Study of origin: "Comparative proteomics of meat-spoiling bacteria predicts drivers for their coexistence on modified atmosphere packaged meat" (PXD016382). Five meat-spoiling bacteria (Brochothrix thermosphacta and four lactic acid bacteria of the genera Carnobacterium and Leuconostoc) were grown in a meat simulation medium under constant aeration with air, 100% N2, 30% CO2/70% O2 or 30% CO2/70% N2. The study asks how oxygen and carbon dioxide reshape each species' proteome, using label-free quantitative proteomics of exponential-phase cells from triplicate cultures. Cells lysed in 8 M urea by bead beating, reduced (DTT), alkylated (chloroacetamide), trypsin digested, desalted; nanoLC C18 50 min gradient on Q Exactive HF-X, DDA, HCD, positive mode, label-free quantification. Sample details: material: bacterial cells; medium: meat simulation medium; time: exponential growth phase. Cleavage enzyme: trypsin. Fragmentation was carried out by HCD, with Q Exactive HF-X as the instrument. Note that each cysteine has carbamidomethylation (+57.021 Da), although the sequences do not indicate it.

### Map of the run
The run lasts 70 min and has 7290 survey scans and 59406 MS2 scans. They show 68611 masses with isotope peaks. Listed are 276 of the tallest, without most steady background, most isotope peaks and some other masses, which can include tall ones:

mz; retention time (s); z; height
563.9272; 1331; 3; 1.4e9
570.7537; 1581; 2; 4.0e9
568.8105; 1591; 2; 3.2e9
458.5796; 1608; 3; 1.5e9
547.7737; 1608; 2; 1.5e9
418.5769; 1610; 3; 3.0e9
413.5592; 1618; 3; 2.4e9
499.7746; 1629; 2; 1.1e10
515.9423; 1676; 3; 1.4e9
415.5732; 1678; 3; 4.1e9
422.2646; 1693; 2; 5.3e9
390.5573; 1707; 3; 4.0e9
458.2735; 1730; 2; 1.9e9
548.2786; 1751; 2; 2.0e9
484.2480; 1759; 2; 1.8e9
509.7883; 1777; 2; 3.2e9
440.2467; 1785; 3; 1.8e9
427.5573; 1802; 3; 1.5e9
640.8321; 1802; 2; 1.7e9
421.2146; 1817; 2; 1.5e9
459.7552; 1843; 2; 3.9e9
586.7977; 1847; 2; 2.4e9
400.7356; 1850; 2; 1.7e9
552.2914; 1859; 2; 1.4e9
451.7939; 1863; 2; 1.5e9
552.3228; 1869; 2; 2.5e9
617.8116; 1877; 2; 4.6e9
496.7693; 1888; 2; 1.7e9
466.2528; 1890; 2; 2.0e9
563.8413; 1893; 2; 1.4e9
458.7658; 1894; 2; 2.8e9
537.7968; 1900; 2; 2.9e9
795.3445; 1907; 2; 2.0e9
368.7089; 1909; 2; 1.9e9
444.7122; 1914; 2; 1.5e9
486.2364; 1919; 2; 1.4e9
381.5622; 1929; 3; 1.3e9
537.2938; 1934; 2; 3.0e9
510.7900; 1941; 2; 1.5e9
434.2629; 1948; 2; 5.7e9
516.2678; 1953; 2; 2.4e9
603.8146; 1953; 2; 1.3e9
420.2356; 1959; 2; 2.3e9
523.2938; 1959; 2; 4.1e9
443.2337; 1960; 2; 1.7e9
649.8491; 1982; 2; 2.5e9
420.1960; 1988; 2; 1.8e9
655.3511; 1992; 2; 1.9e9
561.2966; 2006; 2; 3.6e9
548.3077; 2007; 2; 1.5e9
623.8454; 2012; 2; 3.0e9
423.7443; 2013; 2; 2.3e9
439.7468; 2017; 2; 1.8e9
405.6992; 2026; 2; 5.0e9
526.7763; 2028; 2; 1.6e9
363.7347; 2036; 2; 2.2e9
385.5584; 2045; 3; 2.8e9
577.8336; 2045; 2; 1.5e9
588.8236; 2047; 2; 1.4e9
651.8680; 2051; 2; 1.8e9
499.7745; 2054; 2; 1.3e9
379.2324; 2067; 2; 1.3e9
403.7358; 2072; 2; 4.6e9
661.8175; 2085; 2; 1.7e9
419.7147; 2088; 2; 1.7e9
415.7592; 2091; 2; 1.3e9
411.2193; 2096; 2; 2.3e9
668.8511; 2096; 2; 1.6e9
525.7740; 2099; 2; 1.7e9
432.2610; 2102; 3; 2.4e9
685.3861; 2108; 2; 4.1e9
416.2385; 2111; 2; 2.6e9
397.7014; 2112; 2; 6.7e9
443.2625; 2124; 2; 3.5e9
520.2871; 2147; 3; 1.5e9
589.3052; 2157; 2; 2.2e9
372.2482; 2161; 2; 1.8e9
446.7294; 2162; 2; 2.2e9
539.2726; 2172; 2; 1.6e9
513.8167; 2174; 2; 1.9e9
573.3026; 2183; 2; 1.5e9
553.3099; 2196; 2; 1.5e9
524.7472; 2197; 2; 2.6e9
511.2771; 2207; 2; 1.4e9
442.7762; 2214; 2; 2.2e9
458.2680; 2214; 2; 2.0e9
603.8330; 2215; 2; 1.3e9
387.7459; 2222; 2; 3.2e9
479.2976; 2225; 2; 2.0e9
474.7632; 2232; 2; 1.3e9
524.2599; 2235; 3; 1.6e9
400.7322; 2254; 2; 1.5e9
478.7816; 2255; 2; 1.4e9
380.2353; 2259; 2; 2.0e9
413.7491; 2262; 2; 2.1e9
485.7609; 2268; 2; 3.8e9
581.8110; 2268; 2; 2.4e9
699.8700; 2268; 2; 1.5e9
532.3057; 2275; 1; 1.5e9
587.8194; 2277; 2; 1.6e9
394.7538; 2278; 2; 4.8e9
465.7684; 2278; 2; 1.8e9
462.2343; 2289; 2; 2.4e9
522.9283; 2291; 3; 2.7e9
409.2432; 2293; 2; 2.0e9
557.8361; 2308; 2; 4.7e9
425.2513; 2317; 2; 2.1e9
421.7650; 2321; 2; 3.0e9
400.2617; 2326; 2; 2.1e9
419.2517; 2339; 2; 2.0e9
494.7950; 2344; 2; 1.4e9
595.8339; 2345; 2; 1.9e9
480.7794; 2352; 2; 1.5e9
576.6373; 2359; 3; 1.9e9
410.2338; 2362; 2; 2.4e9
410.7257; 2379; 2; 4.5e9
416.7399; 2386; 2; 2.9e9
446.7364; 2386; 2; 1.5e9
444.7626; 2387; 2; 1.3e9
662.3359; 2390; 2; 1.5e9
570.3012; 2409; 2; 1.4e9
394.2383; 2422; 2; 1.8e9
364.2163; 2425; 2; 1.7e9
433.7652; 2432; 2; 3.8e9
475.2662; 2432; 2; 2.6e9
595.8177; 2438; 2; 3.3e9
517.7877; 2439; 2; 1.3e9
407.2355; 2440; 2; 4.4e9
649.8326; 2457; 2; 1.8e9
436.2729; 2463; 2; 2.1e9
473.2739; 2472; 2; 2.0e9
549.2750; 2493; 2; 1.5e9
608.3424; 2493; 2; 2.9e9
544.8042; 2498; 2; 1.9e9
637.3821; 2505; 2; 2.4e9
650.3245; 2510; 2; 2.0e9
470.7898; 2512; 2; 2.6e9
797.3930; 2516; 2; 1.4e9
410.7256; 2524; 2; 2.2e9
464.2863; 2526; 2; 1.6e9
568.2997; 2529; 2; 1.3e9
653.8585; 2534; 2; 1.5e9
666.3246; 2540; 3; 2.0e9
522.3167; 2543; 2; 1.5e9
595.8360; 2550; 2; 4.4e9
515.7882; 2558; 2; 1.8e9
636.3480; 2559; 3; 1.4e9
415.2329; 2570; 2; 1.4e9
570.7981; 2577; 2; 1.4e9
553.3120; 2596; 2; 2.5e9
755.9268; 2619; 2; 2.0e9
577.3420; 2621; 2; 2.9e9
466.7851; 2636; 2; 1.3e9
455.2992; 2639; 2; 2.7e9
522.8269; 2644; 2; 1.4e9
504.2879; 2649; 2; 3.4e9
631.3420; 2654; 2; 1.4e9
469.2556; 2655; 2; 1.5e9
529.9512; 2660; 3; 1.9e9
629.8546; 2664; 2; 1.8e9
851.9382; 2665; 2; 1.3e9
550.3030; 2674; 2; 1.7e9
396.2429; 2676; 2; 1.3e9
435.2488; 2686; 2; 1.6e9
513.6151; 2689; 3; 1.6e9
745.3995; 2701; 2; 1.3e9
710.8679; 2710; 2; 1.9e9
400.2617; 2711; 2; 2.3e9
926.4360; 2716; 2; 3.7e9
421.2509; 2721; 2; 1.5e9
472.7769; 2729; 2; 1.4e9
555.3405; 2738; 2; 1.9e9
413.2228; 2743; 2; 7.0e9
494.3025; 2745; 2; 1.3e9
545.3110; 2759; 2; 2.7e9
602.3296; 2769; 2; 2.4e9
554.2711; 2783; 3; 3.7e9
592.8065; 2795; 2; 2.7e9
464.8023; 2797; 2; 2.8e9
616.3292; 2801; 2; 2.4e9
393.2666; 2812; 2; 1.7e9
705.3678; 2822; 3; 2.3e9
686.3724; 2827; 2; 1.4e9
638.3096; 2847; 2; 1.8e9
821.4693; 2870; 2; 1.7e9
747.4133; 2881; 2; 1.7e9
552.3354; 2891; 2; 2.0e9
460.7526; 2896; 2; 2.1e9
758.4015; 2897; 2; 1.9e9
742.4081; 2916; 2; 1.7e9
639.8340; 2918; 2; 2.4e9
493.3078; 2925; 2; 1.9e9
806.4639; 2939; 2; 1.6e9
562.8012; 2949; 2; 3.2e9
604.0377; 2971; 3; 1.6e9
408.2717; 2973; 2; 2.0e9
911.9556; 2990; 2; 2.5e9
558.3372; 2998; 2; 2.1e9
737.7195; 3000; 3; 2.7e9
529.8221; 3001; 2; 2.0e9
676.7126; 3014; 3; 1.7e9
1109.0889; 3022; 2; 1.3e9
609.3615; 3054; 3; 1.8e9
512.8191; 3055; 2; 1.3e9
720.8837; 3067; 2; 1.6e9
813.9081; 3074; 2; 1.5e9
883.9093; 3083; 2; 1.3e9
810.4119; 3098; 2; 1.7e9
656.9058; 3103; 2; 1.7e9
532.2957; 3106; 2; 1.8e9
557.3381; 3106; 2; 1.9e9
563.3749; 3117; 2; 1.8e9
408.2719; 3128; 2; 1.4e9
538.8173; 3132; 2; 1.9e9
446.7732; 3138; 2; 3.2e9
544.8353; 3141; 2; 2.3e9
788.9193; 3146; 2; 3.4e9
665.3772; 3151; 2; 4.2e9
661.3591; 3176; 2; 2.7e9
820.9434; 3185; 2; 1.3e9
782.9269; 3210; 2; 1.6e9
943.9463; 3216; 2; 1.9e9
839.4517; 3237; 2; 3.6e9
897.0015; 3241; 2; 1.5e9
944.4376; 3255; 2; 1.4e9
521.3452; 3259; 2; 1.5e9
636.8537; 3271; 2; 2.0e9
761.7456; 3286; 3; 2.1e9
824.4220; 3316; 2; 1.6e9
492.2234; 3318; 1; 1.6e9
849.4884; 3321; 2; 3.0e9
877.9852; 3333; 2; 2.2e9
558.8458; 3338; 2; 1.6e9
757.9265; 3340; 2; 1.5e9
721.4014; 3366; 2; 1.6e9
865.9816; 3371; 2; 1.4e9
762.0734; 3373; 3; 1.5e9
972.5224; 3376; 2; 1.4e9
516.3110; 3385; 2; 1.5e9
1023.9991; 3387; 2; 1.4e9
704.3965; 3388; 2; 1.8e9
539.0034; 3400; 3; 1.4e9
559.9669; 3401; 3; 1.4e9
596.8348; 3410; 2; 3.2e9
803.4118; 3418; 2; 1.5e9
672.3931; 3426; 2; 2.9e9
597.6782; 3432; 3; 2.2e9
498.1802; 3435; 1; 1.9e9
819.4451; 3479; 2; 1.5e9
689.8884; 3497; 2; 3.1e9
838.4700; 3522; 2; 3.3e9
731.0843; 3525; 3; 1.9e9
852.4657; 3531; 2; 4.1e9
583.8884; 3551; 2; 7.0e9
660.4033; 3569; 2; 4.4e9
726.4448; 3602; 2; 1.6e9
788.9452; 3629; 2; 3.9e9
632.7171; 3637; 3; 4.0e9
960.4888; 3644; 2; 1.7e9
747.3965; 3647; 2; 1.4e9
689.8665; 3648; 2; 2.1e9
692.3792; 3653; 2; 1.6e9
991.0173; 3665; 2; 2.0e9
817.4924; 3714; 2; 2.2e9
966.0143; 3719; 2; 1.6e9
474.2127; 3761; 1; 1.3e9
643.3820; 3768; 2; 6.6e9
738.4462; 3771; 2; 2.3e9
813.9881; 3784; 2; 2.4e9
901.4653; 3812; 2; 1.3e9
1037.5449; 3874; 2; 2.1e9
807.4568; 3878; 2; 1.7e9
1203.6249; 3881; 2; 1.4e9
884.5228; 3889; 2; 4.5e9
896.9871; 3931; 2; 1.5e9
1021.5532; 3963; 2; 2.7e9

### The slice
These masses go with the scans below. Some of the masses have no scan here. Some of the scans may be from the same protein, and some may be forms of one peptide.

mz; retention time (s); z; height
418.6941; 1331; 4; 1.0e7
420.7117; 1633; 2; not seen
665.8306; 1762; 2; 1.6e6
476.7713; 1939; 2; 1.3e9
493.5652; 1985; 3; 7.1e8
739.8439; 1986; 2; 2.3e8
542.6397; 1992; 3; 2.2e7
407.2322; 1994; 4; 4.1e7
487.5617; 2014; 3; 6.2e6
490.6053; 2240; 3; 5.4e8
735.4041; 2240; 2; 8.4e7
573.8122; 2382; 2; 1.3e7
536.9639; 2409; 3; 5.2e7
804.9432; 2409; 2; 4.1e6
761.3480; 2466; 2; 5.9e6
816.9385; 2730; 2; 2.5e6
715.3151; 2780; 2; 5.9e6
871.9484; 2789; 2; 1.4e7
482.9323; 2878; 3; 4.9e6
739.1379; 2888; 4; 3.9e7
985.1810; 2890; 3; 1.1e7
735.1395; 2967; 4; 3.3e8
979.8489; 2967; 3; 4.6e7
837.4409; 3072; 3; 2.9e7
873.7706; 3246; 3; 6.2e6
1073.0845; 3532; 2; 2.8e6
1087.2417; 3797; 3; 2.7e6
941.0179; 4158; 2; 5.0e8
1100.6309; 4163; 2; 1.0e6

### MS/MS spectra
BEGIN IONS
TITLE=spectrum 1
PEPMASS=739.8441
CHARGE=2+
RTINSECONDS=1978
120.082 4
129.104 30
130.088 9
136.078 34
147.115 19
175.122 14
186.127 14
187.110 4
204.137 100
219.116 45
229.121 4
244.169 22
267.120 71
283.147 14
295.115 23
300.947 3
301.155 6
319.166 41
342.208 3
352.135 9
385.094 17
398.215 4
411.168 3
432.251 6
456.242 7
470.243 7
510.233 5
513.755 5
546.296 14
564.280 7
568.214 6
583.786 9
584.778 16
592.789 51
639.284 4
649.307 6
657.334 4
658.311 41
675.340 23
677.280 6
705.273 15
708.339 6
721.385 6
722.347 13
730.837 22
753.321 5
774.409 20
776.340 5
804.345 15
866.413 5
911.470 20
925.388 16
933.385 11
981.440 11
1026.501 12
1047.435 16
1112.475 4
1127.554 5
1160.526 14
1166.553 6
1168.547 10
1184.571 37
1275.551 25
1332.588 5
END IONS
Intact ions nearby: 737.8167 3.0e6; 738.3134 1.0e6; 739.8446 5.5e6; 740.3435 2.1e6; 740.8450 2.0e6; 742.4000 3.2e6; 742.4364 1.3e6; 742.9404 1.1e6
What each peak is:
147.115,y1
204.137,y2
319.166,y3
432.251,y4
546.296,y5
675.340,y6
774.409,y7
911.470,y8
456.242,y8(2+)
1026.501,y9
513.755,y9(2+)
1127.554,y10
564.280,y10(2+)
1184.571,y11
592.789,y11(2+)
658.311,y12(2+)
295.115,b2
352.135,b3
568.214,b5
705.273,b6
804.345,b7
933.385,b8
1047.435,b9
1160.526,b10
1275.551,b11
129.104,y1-H2O
130.088,y1-NH3
186.127,y2-H2O
187.110,y2-NH3
301.155,y3-H2O
657.334,y6-H2O
1166.553,y11-H2O
583.786,y11-H2O(2+)
649.307,y12-H2O(2+)
267.120,a2
677.280,a6
730.837,parent-H2O(2+)
229.121,internal VE
411.168,internal GTDH
136.078,imm. Y
Call: YMGTDHVENIDGK 99%

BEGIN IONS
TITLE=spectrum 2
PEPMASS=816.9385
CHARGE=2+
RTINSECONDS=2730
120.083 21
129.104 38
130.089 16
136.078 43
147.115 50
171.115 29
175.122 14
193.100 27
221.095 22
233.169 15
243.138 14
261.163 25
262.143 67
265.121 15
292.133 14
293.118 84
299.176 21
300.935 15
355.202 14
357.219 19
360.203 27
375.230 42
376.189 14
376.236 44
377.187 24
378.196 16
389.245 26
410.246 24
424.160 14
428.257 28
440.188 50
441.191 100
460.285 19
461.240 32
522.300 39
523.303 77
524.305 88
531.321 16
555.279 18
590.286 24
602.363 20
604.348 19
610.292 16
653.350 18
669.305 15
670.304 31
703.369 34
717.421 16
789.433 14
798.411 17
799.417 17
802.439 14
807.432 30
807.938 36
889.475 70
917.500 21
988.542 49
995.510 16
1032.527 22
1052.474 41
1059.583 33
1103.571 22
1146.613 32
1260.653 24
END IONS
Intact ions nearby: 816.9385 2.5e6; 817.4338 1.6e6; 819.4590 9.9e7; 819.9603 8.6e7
What each peak is:
147.115,y1
461.240,y5
590.286,y6
703.369,y7
802.439,y8
889.475,y9
988.542,y10
1059.583,y11
1146.613,y12
1260.653,y13
171.115,b2
129.104,y1-H2O
130.089,y1-NH3
355.202,b4-H2O
807.938,parent-H2O(2+)
357.219,internal AVSV
Call: LGTTNSAVSVLEGGEAK 99%

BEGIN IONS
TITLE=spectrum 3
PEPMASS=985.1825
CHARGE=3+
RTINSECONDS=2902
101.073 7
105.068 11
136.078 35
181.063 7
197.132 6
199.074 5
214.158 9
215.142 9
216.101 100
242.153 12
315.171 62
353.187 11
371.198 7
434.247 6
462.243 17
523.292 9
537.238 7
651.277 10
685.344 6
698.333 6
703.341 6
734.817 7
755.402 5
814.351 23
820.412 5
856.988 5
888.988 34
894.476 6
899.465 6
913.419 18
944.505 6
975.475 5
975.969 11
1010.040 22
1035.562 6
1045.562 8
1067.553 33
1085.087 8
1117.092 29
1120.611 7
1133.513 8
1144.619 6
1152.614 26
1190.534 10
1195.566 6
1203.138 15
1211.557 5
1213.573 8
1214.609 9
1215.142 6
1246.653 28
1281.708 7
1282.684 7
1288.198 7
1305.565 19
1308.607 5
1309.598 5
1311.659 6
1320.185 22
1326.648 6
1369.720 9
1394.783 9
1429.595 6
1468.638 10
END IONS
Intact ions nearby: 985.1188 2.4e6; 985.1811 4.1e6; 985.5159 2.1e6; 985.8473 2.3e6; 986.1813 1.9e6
What each peak is:
1045.562,y9
523.292,y9(2+)
1144.619,y10
1281.708,y11
1394.783,y12
755.402,y13(2+)
888.988,y16(2+)
1010.040,y18(2+)
1067.553,y19(2+)
1117.092,y20(2+)
1152.614,y21(2+)
1203.138,y22(2+)
1320.185,y24(2+)
1369.720,y25(2+)
216.101,b2
315.171,b3
462.243,b4
1246.653,b23(2+)
856.988,y16-CH4SO(2+)
944.505,y17-NH3(2+)
1085.087,y20-CH4SO(2+)
1120.611,y21-CH4SO(2+)
1311.659,y24-NH3(2+)
199.074,b2-NH3
703.341,b7-H2O
434.247,a4
214.158,internal LQ-CO
242.153,internal LQ
101.073,imm. Q
Call: SQVFSTAVDNQPAVDIHVLQGERPM[+15.9949]AK 99%

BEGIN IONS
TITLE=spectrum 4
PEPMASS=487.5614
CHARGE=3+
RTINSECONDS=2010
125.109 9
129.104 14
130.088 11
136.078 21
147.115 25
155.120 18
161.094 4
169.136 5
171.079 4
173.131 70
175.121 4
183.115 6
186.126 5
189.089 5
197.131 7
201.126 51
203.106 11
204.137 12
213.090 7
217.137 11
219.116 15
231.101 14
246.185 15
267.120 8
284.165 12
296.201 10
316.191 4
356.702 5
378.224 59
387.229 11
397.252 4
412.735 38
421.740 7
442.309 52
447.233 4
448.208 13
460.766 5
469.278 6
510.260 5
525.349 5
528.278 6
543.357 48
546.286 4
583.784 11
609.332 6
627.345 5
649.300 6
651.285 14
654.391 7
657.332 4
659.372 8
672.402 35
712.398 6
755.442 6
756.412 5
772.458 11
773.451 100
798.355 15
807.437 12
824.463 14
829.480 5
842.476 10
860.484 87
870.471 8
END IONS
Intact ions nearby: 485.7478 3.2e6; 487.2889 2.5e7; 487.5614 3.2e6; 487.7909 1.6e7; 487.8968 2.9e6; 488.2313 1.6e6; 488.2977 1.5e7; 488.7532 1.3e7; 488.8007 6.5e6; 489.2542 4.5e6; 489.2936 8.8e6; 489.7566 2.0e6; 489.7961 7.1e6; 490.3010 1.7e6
What each peak is:
147.115,y1
204.137,y2
657.332,y6
447.233,y8(2+)
583.784,y11(2+)
649.300,y12(2+)
129.104,y1-H2O
130.088,y1-NH3
186.126,y2-H2O
267.120,a2
136.078,imm. Y
Call: YMGTDHVENID[-18.0106]GK 30%; alternatively YMGTDHVE[-18.0106]NIDGK 10%

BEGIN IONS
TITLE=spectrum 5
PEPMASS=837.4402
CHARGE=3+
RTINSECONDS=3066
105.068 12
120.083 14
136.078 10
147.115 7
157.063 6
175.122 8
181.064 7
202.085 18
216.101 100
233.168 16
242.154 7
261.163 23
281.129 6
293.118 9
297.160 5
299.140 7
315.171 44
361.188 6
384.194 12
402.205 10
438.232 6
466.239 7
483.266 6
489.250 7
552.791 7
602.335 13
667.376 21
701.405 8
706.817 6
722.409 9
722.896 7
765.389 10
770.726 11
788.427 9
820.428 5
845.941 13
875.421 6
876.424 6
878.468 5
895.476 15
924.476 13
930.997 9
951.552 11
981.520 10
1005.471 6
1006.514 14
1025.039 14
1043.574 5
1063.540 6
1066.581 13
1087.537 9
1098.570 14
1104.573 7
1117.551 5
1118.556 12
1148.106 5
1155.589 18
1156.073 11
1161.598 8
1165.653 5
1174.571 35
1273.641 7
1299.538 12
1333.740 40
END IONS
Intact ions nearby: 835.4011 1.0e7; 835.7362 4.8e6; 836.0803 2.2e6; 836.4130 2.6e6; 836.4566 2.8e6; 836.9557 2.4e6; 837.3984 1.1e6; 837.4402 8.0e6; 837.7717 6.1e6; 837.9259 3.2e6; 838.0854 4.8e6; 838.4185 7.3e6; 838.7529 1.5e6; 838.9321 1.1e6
Relative to scan 3, the neutral mass is about 443.23 Da lighter. Shared peaks include that scan's b2 and b3. Moved by the same mass, divided by the ion's charge: scan 3's y9 to 602.335 (y5 here), y10 to 701.405 (y6 here), y12 to 951.552 (y8 here), y16(2+) to 667.376 (y12(2+) here), y18(2+) to 788.427 (y14(2+) here).
What each peak is:
175.122,y1
361.188,y3
489.250,y4
602.335,y5
701.405,y6
951.552,y8
1066.581,y9
1165.653,y10
1333.740,y12
667.376,y12(2+)
788.427,y14(2+)
845.941,y15(2+)
895.476,y16(2+)
930.997,y17(2+)
981.520,y18(2+)
1025.039,y19(2+)
1098.570,y20(2+)
1148.106,y21(2+)
216.101,b2
315.171,b3
820.428,b8
722.896,y13-NH3(2+)
297.160,b3-H2O
242.154,internal LQ
120.083,imm. F
Call: SQVFSTAVDNQPAVDIHVLQGER 99%

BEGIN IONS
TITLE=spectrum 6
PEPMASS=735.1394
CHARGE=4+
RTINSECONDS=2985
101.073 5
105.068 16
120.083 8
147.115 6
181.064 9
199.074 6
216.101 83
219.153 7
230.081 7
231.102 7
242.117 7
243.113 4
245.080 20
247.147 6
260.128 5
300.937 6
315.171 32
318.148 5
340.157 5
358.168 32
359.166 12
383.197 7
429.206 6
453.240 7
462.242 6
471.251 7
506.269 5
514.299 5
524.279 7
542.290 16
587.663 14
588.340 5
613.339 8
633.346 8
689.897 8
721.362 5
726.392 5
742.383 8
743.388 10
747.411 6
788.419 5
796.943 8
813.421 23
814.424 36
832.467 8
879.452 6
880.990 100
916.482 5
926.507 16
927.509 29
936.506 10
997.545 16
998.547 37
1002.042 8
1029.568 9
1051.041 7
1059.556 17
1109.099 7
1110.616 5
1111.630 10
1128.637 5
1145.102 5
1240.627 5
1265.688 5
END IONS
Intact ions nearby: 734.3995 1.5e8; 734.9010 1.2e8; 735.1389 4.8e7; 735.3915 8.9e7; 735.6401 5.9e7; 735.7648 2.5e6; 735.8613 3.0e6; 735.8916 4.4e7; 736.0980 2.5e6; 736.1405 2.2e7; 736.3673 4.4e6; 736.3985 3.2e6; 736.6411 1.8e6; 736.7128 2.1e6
Against scan 3, this peptide measures about 16.00 Da lighter. Shared peaks include that scan's b2, b3 and b4. Moved by the same mass, divided by the ion's charge: scan 3's y9 to 1029.568, y10 to 1128.637, y11 to 1265.688, y13(2+) to 747.411, y16(2+) to 880.990.
What each peak is:
147.115,y1
788.419,y7
916.482,y8
1029.568,y9
1128.637,y10
1265.688,y11
633.346,y11(2+)
689.897,y12(2+)
747.411,y13(2+)
796.943,y14(2+)
832.467,y15(2+)
880.990,y16(2+)
587.663,y16(3+)
1002.042,y18(2+)
1059.556,y19(2+)
1109.099,y20(2+)
216.101,b2
315.171,b3
462.242,b4
721.362,b7
1110.616,y10-H2O
936.506,y17-NH3(2+)
1051.041,y19-NH3(2+)
199.074,b2-NH3
219.153,internal VF-CO
230.081,internal DN
242.117,internal STA-H2O
243.113,internal NQ
247.147,internal VF
260.128,internal STA
383.197,internal PAVD
101.073,imm. Q
120.083,imm. F
Call: SQVFSTAVDNQPAVDIHVLQGERPMAK 99%
Probable co-eluting peptide: EDLLAIAETEHVK (2+), giving b2 245.080, b3 358.168, b4 471.251, b5 542.290, y5 613.339, y6 742.383, y7 813.421, y8 926.507, y9 997.545

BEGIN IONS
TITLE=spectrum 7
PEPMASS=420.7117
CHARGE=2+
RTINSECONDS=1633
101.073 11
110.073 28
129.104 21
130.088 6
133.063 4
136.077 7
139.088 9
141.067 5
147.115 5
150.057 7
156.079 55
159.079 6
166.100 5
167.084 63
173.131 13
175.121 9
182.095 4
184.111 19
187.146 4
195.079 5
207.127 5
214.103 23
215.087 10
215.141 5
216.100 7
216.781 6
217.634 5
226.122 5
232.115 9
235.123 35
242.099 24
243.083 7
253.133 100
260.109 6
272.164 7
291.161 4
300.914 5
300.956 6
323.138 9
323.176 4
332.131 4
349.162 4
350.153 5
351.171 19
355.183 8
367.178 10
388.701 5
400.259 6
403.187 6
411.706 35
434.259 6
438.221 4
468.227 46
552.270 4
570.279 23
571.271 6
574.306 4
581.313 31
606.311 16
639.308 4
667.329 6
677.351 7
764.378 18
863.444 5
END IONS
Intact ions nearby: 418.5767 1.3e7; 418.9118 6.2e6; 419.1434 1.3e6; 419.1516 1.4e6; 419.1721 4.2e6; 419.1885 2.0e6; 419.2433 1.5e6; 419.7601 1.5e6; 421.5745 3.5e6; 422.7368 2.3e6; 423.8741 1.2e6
What each peak is:
156.079,y1
253.133,y2
367.178,y3
468.227,y4
581.313,y5
291.161,y5(2+)
260.109,b2
235.123,y2-H2O
350.153,y3-NH3
242.099,b2-H2O
243.083,b2-NH3
355.183,b3-H2O
570.279,b5-H2O
667.329,b6-H2O
101.073,a1
232.115,a2
411.706,parent-H2O(2+)
187.146,internal IT-CO
215.141,internal IT
216.100,internal TN
110.073,imm. H
Call: QMITNPH 99%

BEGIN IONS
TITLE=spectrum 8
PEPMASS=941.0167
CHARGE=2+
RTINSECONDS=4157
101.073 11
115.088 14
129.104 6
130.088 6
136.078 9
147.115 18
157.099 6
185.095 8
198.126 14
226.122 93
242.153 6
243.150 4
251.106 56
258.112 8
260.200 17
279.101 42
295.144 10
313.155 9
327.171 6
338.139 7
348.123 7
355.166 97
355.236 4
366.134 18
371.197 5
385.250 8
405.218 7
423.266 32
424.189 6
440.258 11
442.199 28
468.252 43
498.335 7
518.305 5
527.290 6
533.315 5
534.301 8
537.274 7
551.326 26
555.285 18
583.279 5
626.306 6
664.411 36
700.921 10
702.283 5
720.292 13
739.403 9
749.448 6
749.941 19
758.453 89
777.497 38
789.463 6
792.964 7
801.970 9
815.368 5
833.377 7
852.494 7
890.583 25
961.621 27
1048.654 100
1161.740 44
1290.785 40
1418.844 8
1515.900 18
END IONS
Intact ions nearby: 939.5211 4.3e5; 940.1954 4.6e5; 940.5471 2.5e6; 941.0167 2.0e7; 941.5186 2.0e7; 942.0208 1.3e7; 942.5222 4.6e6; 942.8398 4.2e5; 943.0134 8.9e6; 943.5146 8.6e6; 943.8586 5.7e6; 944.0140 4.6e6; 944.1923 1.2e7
What each peak is:
147.115,y1
260.200,y2
423.266,y3
551.326,y4
664.411,y5
777.497,y6
890.583,y7
961.621,y8
1048.654,y9
1161.740,y10
1290.785,y11
1418.844,y12
1515.900,y13
758.453,y13(2+)
801.970,y14(2+)
279.101,b2
366.134,b3
720.292,b6
833.377,b7
129.104,y1-H2O
130.088,y1-NH3
533.315,y4-H2O
534.301,y4-NH3
700.921,y12-H2O(2+)
749.448,y13-H2O(2+)
749.941,y13-NH3(2+)
792.964,y14-H2O(2+)
348.123,b3-H2O
702.283,b6-H2O
815.368,b7-H2O
251.106,a2
338.139,a3
157.099,internal SP-CO
185.095,internal SP
198.126,internal PQ-CO
226.122,internal PQ
242.153,internal LQ
258.112,internal QE
295.144,internal SPQ-H2O
313.155,internal SPQ
355.166,internal PQE
355.236,internal ILQ
371.197,internal QEI
385.250,internal ISAI
405.218,internal LQY
442.199,internal SPQE
468.252,internal PQEI
518.305,internal ILQY
555.285,internal PQEIS
101.073,imm. Q
136.078,imm. Y
Call: DYSPQEISAIILQYLK 99%

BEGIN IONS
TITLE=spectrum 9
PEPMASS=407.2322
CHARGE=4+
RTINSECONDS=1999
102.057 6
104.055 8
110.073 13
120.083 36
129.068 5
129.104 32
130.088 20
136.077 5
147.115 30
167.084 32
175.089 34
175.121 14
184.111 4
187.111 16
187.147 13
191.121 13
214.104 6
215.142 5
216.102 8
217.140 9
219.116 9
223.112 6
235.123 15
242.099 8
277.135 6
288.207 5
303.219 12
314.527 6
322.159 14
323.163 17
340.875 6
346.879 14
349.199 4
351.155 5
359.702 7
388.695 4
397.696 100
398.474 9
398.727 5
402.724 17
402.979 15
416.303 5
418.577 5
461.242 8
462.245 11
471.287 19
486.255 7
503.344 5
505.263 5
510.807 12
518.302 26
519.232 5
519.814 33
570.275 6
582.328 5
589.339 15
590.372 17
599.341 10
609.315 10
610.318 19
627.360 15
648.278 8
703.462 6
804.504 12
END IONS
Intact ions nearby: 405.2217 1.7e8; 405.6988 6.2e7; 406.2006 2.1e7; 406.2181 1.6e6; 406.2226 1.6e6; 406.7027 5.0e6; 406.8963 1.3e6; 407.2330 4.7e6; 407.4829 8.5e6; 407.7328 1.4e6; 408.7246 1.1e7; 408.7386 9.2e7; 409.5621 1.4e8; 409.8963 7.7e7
What each peak is:
175.121,y1
303.219,y2
416.303,y3
590.372,y5
703.462,y6
804.504,y7
471.287,y8(2+)
314.527,y8(3+)
519.814,y9(2+)
346.879,y9(3+)
627.360,y11(2+)
418.577,y11(3+)
510.807,y9-H2O(2+)
242.099,b2-H2O
570.275,b5-H2O
402.724,parent-H2O(4+)
104.055,imm. M
110.073,imm. H
Call: QMITNPHTISSIKR 99%

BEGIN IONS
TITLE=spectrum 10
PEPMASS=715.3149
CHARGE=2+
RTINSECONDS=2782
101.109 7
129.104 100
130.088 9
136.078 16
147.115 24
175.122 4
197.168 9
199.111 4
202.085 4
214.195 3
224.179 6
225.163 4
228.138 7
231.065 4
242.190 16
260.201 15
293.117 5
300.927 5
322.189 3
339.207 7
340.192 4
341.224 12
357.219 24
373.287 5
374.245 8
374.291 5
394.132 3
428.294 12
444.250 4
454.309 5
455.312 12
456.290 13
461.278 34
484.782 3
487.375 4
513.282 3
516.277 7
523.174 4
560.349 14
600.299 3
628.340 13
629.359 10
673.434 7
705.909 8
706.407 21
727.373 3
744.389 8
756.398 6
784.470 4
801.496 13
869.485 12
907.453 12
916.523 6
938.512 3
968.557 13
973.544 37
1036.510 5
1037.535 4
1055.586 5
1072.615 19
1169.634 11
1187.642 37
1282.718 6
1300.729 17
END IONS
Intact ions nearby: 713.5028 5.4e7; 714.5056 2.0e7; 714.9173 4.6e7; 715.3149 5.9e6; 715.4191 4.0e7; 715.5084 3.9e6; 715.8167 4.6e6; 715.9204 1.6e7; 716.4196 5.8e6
What each peak is: none made
Call: unidentified

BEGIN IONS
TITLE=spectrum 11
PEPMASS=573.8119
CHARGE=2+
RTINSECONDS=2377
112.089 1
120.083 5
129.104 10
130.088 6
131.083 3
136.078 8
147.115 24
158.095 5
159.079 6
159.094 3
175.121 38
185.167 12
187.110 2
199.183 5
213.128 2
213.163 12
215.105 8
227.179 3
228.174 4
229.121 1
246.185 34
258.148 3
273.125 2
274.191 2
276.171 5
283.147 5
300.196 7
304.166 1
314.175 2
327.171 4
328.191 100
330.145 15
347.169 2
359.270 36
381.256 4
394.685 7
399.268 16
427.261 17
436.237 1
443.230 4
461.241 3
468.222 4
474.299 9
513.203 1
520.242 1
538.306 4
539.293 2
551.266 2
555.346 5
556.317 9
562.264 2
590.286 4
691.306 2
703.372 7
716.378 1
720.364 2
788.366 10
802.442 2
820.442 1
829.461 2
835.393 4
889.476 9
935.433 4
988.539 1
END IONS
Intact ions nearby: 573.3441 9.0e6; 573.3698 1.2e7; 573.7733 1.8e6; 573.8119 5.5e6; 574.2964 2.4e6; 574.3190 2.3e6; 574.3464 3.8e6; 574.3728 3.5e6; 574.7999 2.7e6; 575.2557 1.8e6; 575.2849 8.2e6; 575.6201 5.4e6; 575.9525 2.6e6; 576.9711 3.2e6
Against scan 2, this peptide measures about 486.25 Da lighter. The peaks in common include that scan's y1, y5, y6, y7, y8, y9 and y10.
What each peak is:
147.115,y1
461.241,y5
590.286,y6
703.372,y7
802.442,y8
889.476,y9
988.539,y10
159.079,b2
258.148,b3
129.104,y1-H2O
130.088,y1-NH3
443.230,y5-H2O
436.237,y9-H2O(2+)
327.171,b4-H2O
131.083,a2
Call: SAVSVLEGGEAK 90%

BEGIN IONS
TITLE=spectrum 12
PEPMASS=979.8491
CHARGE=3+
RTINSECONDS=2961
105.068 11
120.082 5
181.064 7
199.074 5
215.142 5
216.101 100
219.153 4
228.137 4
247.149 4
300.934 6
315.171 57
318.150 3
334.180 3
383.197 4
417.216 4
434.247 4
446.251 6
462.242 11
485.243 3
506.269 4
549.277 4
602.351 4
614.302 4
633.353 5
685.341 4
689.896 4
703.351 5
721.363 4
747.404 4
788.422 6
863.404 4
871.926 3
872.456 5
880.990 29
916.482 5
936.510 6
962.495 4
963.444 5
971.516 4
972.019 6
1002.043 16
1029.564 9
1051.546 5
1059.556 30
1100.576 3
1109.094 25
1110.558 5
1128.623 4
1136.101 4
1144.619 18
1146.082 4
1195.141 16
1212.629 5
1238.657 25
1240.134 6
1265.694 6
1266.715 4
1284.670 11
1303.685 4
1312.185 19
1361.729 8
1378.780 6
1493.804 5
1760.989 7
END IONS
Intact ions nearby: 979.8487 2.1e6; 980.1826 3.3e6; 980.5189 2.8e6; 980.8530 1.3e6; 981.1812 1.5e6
The same neutral mass as scan 6, at another charge and at about the same time. Recurring here: scan 6's y11, y11(2+), y12(2+), y13(2+), y16(2+), y18(2+), y19(2+) and y20(2+).
What each peak is:
446.251,y4
602.351,y5
788.422,y7
916.482,y8
1029.564,y9
1128.623,y10
1265.694,y11
633.353,y11(2+)
1378.780,y12
689.896,y12(2+)
1493.804,y13
747.404,y13(2+)
1760.989,y16
880.990,y16(2+)
1002.043,y18(2+)
1059.556,y19(2+)
1109.094,y20(2+)
1144.619,y21(2+)
1195.141,y22(2+)
1238.657,y23(2+)
1312.185,y24(2+)
1361.729,y25(2+)
216.101,b2
315.171,b3
462.242,b4
549.277,b5
721.363,b7
936.510,y17-NH3(2+)
1100.576,y20-NH3(2+)
1136.101,y21-NH3(2+)
1303.685,y24-NH3(2+)
199.074,b2-NH3
703.351,b7-H2O
434.247,a4
219.153,internal VF-CO
228.137,internal QV
247.149,internal VF
334.180,internal VFS
383.197,internal PAVD
120.082,imm. F
Call: SQVFSTAVDNQPAVDIHVLQGERPMAK 99%

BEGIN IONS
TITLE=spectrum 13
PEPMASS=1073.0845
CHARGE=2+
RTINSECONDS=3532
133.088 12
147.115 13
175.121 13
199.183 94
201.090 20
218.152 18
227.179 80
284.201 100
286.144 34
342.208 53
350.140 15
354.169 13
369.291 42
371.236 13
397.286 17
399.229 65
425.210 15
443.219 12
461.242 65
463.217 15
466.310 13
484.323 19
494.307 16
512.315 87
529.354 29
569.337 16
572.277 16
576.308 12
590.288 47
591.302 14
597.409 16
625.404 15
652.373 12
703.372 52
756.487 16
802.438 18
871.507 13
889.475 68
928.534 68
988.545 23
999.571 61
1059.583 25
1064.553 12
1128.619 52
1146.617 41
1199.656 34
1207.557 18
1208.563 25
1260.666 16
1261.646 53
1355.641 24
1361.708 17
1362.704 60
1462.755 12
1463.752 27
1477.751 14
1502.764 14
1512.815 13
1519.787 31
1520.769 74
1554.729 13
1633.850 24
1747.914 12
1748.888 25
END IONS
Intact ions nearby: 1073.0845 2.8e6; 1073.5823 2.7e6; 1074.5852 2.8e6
Compared with scan 2, this peptide measures about 512.29 Da heavier. Shared peaks include scan 2's y5, y6, y7, y8, y9, y10, y11 and y12.
What each peak is:
147.115,y1
218.152,y2
461.242,y5
590.288,y6
703.372,y7
802.438,y8
889.475,y9
988.545,y10
1059.583,y11
1146.617,y12
1261.646,y13
1362.704,y14
1463.752,y15
1520.769,y16
1633.850,y17
1748.888,y18
227.179,b2
284.201,b3
397.286,b4
512.315,b5
625.404,b6
572.277,y6-H2O
1502.764,y16-H2O
494.307,b5-H2O
199.183,a2
369.291,a4
484.323,a5
597.409,a6
201.090,internal EA
286.144,internal GID
342.208,internal IDL
399.229,internal IGID
Call: IIGIDLGTTN[+0.9840]SAVSVLEGGEAK 95%

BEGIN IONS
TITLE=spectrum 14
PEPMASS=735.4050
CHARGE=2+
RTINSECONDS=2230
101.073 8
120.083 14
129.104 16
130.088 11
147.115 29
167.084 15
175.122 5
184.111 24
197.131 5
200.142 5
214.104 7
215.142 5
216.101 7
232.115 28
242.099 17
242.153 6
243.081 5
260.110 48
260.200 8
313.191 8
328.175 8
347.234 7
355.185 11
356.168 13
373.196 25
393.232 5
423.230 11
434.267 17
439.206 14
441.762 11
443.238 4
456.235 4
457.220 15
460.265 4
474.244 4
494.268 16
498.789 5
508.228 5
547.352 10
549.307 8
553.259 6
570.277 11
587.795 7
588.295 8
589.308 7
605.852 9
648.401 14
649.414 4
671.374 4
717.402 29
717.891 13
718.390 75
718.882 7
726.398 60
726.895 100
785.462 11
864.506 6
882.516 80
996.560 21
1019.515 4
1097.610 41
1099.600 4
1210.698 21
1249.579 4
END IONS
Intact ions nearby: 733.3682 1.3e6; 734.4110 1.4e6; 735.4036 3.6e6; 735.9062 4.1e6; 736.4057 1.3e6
Against scan 9, this peptide measures about 156.10 Da lighter. Moved by the same mass: scan 9's y2 to 147.115 (y1 here), y3 to 260.200 (y2 here), y5 to 434.267 (y4 here), y6 to 547.352 (y5 here), y7 to 648.401 (y6 here).
What each peak is:
147.115,y1
260.200,y2
347.234,y3
434.267,y4
547.352,y5
648.401,y6
785.462,y7
393.232,y7(2+)
882.516,y8
441.762,y8(2+)
996.560,y9
498.789,y9(2+)
1097.610,y10
549.307,y10(2+)
1210.698,y11
605.852,y11(2+)
671.374,y12(2+)
260.110,b2
373.196,b3
474.244,b4
129.104,y1-H2O
130.088,y1-NH3
864.506,y8-H2O
242.099,b2-H2O
243.081,b2-NH3
355.185,b3-H2O
356.168,b3-NH3
456.235,b4-H2O
457.220,b4-NH3
570.277,b5-H2O
1019.515,b9-NH3
101.073,a1
232.115,a2
726.398,parent-H2O(2+)
726.895,parent-NH3(2+)
197.131,internal IT-H2O
215.142,internal IT
216.101,internal TN
Call: QMITNPHTISSIK 99%

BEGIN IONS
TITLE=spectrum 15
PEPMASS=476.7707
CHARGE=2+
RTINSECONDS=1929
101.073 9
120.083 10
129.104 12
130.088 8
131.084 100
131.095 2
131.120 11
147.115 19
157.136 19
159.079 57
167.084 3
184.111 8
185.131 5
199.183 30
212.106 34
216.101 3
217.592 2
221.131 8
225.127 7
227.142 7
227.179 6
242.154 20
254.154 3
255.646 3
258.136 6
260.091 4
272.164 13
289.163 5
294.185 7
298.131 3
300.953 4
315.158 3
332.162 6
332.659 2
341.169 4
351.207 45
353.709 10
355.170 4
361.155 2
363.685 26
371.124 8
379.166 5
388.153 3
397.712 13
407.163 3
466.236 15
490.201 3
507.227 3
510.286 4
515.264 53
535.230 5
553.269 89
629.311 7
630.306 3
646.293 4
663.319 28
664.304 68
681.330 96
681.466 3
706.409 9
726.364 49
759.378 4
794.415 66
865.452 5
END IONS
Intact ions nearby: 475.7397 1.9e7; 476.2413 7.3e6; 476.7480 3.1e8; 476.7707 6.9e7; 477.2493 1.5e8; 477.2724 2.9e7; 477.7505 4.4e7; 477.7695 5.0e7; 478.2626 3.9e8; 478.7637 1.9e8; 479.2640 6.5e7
What each peak is:
289.163,y3
515.264,y5
258.136,y5(2+)
629.311,y6
315.158,y6(2+)
726.364,y7
363.685,y7(2+)
227.179,b2
355.170,y7-NH3(2+)
199.183,a2
Call: IIPNPEGGR 50%

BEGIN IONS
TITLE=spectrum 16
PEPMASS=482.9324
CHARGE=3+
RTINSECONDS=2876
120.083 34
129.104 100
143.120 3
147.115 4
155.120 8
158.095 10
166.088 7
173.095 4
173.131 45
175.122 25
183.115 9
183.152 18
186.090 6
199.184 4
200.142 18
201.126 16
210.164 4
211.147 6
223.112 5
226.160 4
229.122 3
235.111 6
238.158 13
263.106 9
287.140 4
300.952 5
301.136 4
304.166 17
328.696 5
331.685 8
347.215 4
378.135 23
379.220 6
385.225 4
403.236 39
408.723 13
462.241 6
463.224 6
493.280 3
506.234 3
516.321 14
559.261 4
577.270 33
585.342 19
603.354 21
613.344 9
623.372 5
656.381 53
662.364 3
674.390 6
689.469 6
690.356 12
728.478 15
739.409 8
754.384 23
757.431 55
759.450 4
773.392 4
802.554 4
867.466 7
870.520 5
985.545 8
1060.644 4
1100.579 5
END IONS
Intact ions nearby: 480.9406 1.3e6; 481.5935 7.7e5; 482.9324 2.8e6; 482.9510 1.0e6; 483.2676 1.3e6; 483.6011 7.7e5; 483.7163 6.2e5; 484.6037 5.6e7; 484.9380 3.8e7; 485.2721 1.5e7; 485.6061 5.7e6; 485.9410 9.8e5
What each peak is: none made
Call: no peptide assigned

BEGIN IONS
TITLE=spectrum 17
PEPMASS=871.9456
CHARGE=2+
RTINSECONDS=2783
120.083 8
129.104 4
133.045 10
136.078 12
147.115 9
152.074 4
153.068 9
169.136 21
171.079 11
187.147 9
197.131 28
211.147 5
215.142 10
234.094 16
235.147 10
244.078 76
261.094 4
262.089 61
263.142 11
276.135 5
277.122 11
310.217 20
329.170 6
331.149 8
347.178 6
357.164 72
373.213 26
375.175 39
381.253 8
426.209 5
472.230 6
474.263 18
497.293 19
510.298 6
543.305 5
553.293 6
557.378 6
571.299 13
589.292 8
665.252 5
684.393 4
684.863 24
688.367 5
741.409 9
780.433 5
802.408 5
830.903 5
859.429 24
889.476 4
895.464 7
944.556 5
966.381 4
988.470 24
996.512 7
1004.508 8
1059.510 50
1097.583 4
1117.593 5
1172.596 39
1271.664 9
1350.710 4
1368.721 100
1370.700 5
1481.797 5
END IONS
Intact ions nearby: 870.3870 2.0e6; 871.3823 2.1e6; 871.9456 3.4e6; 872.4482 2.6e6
What each peak is:
147.115,y1
373.213,y3
474.263,y4
589.292,y5
688.367,y6
802.408,y7
859.429,y8
988.470,y9
1059.510,y10
1172.596,y11
1271.664,y12
1368.721,y13
684.863,y13(2+)
1481.797,y14
741.409,y14(2+)
262.089,b2
375.175,b3
472.230,b4
571.299,b5
129.104,y1-H2O
1350.710,y13-H2O
244.078,b2-H2O
357.164,b3-H2O
553.293,b5-H2O
133.045,a1
234.094,a2
347.178,a3
543.305,a5
169.136,internal PV-CO
187.147,internal TL-CO
197.131,internal PV
211.147,internal LP
215.142,internal TL
310.217,internal LPV
381.253,internal PVIA
510.298,internal PVIAE
Call: CTLPVIAEGNVDTPEK 99%

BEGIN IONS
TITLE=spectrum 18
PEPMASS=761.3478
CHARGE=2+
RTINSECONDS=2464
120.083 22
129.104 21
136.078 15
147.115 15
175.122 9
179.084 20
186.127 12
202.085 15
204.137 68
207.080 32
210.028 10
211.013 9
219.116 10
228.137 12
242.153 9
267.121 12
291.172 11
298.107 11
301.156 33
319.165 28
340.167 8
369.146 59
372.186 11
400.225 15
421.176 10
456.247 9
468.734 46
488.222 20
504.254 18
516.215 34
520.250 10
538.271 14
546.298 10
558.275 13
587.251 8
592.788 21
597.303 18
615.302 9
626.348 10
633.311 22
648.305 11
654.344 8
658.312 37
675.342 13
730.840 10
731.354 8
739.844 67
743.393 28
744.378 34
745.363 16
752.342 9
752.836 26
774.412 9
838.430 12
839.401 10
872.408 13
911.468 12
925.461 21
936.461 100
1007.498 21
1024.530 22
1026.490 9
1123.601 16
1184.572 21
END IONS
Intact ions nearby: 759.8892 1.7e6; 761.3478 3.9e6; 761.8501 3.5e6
Against scan 1, this peptide measures about 43.01 Da heavier. Recurring here: scan 1's y3, y5, y6, y7, y8, y11, y11(2+) and y12(2+).
What each peak is:
147.115,y1
204.137,y2
319.165,y3
546.298,y5
675.342,y6
774.412,y7
911.468,y8
1184.572,y11
592.788,y11(2+)
658.312,y12(2+)
207.080,b1
129.104,y1-H2O
186.127,y2-H2O
301.156,y3-H2O
179.084,a1
752.342,parent-H2O(2+)
752.836,parent-NH3(2+)
136.078,imm. Y
Call: [+43.0058]-YMGTDHVENIDGK 90%

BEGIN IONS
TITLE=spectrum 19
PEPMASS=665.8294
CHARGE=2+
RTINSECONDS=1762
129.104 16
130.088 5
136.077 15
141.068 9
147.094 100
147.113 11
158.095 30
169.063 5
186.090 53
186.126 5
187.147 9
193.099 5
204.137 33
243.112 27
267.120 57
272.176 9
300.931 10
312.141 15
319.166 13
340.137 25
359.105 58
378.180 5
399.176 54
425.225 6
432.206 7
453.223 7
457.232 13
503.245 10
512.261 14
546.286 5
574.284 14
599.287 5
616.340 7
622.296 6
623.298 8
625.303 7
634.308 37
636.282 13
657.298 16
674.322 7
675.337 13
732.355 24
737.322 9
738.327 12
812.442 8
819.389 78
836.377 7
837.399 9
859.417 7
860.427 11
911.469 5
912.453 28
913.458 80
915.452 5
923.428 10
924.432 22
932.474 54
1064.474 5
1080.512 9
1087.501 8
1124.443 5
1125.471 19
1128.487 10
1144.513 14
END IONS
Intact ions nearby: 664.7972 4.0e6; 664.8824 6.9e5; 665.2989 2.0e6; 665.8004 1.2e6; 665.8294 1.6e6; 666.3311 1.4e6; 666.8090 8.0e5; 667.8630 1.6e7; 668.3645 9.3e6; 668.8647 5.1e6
What each peak is:
147.113,y1
204.137,y2
319.166,y3
546.286,y5
732.355,y6
860.427,y8
243.112,b2
599.287,b6
129.104,y1-H2O
130.088,y1-NH3
186.126,y2-H2O
657.298,parent-NH3(2+)
Call: NQVEGAWNIDGK 65%

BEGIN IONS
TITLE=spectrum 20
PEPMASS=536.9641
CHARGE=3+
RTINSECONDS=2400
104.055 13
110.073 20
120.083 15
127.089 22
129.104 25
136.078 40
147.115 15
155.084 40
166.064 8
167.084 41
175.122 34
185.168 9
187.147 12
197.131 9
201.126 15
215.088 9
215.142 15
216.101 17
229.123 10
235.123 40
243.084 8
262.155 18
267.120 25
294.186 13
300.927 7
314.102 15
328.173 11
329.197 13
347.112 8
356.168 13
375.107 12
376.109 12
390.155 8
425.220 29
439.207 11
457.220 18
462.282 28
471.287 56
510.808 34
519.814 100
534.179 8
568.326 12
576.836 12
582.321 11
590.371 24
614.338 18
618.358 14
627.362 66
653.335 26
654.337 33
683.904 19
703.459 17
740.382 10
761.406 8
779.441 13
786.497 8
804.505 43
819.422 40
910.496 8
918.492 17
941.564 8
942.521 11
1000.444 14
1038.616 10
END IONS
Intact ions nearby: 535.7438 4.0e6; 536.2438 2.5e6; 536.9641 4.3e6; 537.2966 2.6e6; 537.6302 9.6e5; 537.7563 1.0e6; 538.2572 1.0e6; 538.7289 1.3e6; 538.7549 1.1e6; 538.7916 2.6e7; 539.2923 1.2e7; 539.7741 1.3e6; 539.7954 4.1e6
Against scan 9, the neutral mass is about 17.03 Da lighter. Shared peaks include scan 9's y1, y5, y6, y7, y8(2+), y9(2+) and y11(2+).
What each peak is:
175.122,y1
590.371,y5
703.459,y6
804.505,y7
941.564,y8
471.287,y8(2+)
1038.616,y9
519.814,y9(2+)
576.836,y10(2+)
627.362,y11(2+)
683.904,y12(2+)
243.084,b2
356.168,b3
457.220,b4
786.497,y7-H2O
462.282,y8-H2O(2+)
510.808,y9-H2O(2+)
568.326,y10-NH3(2+)
618.358,y11-H2O(2+)
439.207,b4-H2O
215.088,a2
328.173,a3
187.147,internal IT-CO
197.131,internal IT-H2O
201.126,internal IS
215.142,internal IT
216.101,internal TN
235.123,internal PH
104.055,imm. M
110.073,imm. H
Call: [-17.0265]-QMITNPHTISSIKR 99%

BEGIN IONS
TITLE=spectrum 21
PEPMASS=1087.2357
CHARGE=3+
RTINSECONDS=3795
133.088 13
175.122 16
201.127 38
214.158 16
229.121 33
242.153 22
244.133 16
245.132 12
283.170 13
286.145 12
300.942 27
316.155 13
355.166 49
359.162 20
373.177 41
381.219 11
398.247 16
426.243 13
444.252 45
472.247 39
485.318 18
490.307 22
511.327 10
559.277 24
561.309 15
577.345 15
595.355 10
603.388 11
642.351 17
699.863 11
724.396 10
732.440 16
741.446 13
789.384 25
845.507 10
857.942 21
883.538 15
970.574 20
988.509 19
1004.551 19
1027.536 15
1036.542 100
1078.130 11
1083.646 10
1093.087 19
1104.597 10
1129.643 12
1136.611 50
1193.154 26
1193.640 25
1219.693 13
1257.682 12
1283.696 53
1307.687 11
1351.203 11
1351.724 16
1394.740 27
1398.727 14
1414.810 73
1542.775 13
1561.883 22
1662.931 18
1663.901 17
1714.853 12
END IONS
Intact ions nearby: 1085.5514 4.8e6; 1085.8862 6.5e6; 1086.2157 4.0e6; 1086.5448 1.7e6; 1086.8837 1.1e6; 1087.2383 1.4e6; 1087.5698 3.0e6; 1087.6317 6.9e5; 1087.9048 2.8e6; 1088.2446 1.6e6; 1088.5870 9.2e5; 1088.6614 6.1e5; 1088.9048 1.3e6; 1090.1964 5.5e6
What each peak is:
175.122,y1
490.307,y4
603.388,y5
732.440,y6
845.507,y7
1283.696,y11
642.351,y11(2+)
1398.727,y12
699.863,y12(2+)
1542.775,y14
1714.853,y16
857.942,y16(2+)
1036.542,y19(2+)
1093.087,y20(2+)
1136.611,y21(2+)
1193.154,y22(2+)
1307.687,y24(2+)
1351.203,y25(2+)
1394.740,y26(2+)
229.121,b2
316.155,b3
373.177,b4
472.247,b5
559.277,b6
988.509,b10
1219.693,y11-CH4SO
1027.536,y19-H2O(2+)
1104.597,y21-CH4SO(2+)
355.166,b4-H2O
201.127,a2
444.252,a5
214.158,internal QI-CO
242.153,internal QI
244.133,internal SGV
245.132,internal PF
Call: DLSGVSSTQISLPFITAGSN[+0.9840]GPM[+15.9949]HLEITLTR 95%

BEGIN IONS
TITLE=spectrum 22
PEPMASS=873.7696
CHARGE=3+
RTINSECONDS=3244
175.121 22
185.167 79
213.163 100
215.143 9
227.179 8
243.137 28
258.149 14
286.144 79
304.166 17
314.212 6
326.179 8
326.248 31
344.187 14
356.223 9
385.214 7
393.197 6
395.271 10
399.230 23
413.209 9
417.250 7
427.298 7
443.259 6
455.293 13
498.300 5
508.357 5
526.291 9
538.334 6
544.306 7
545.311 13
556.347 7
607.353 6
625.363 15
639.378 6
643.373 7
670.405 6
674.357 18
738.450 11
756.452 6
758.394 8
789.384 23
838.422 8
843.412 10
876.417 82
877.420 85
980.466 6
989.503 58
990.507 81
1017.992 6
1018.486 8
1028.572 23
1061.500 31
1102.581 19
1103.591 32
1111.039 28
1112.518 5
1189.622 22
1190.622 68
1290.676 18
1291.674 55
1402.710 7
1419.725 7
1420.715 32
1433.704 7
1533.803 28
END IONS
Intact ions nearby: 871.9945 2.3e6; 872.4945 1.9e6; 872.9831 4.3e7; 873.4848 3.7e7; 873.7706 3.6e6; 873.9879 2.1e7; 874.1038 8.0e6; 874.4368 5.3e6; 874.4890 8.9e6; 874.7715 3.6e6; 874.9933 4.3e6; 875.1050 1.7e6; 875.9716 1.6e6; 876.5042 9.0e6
What each peak is:
175.121,y1
393.197,y3
843.412,y7
1190.622,y10
1433.704,y12
838.422,y14(2+)
1017.992,y17(2+)
1061.500,y18(2+)
1111.039,y19(2+)
286.144,b3
399.230,b4
498.300,b5
413.209,y7-H2O(2+)
258.149,a3
1018.486,y17(2+)+i
Call: DGLIVSCQALENEPLHSSYIMSR 99%
Probable co-eluting peptide: VILETSLLSDEQIER (2+), giving b2 213.163, y2 304.166, b3 326.248, y3 417.250, b4 455.293, y4 545.311, b6 643.373, y5 674.357, y6 789.384, y7 876.417, y8 989.503, y10 1189.622, y11 1290.676, y12 1419.725

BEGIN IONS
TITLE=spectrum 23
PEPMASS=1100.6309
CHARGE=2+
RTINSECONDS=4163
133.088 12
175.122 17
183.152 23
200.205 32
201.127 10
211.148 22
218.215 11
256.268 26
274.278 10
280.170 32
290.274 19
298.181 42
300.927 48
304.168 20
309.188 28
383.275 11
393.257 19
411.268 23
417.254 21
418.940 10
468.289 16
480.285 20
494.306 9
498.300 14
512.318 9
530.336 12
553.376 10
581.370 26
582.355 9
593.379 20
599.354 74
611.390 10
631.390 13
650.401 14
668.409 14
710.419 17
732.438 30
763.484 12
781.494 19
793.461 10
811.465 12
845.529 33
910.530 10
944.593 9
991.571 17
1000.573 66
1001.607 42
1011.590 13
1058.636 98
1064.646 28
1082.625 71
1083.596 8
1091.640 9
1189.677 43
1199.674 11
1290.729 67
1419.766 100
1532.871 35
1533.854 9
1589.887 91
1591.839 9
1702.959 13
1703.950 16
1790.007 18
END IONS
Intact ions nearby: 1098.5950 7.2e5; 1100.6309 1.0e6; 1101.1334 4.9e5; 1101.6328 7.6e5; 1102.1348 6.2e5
What each peak is:
175.122,y1
304.168,y2
417.254,y3
530.336,y4
631.390,y5
732.438,y6
845.529,y7
944.593,y8
1001.607,y9
1058.636,y10
1189.677,y11
1290.729,y12
1419.766,y13
1532.871,y14
1589.887,y15
1702.959,y16
1790.007,y17
1000.573,y19(2+)
201.127,b2
298.181,b3
411.268,b4
498.300,b5
611.390,b6
668.409,b7
781.494,b8
910.530,b9
1011.590,b10
991.571,y19-H2O(2+)
280.170,b3-H2O
393.257,b4-H2O
480.285,b5-H2O
593.379,b6-H2O
650.401,b7-H2O
763.484,b8-H2O
383.275,a4
1091.640,parent-H2O(2+)
183.152,internal PL-CO
211.148,internal PL
468.289,internal PLSLG
1703.950,y16+i
Call: VTPLSLGIETMGGVLTTLIER 99%

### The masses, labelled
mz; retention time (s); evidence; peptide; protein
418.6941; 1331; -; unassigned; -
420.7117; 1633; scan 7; QMITNPH; dnaK
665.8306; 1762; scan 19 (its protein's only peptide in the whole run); NQVEGAWNIDGK (uncertain); Glycoside hydrolase family 1 protein (A0AB35FZX8), if the peptide is right (rests on one peptide)
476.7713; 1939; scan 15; IIPNPEGGR (only a guess); dnaK, if the peptide is right
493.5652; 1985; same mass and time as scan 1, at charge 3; YMGTDHVENIDGK; dnaK
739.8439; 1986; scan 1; YMGTDHVENIDGK; dnaK
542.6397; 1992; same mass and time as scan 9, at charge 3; QMITNPHTISSIKR; dnaK
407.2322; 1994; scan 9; QMITNPHTISSIKR; dnaK
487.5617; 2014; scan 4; YMGTDHVENID[-18.0106]GK (only a guess); dnaK, if the peptide is right
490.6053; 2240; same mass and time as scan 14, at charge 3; QMITNPHTISSIK; dnaK
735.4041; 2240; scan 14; QMITNPHTISSIK; dnaK
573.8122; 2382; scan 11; SAVSVLEGGEAK; dnaK
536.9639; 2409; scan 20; [-17.0265]-QMITNPHTISSIKR; dnaK
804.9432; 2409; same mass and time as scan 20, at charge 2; [-17.0265]-QMITNPHTISSIKR; dnaK
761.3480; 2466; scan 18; [+43.0058]-YMGTDHVENIDGK; dnaK
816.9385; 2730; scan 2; LGTTNSAVSVLEGGEAK; dnaK
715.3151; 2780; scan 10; unassigned; -
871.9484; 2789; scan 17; CTLPVIAEGNVDTPEK; nanE
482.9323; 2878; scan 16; unassigned; -
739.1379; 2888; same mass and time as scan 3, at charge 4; SQVFSTAVDNQPAVDIHVLQGERPM[+15.9949]AK; dnaK
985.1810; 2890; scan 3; SQVFSTAVDNQPAVDIHVLQGERPM[+15.9949]AK; dnaK
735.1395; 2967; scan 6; SQVFSTAVDNQPAVDIHVLQGERPMAK; dnaK
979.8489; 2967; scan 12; SQVFSTAVDNQPAVDIHVLQGERPMAK; dnaK
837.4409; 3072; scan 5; SQVFSTAVDNQPAVDIHVLQGER; dnaK
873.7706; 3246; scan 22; DGLIVSCQALENEPLHSSYIMSR; nanE
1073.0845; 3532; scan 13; IIGIDLGTTN[+0.9840]SAVSVLEGGEAK; dnaK
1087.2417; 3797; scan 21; DLSGVSSTQISLPFITAGSN[+0.9840]GPM[+15.9949]HLEITLTR; dnaK
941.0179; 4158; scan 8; DYSPQEISAIILQYLK; dnaK
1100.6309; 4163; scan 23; VTPLSLGIETMGGVLTTLIER; dnaK

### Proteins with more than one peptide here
- Scans 1, 2, 3, 5, 6, 7, 8, 9, 11, 12, 13, 14, 18, 20, 21 and 23: 12 peptides of Chaperone protein DnaK (dnaK, A0A1D2KP24). These scans cover residues 4-25, 56-98, 242-272, 364-384 and 393-419 of its 612 residues. Scans 4 and 15 may belong here too.
- Scans 17 and 22: 2 peptides of Putative N-acetylmannosamine-6-phosphate 2-epimerase (nanE, A0A1D2KAI5). These scans cover residues 11-33 and 181-196 of its 232 residues.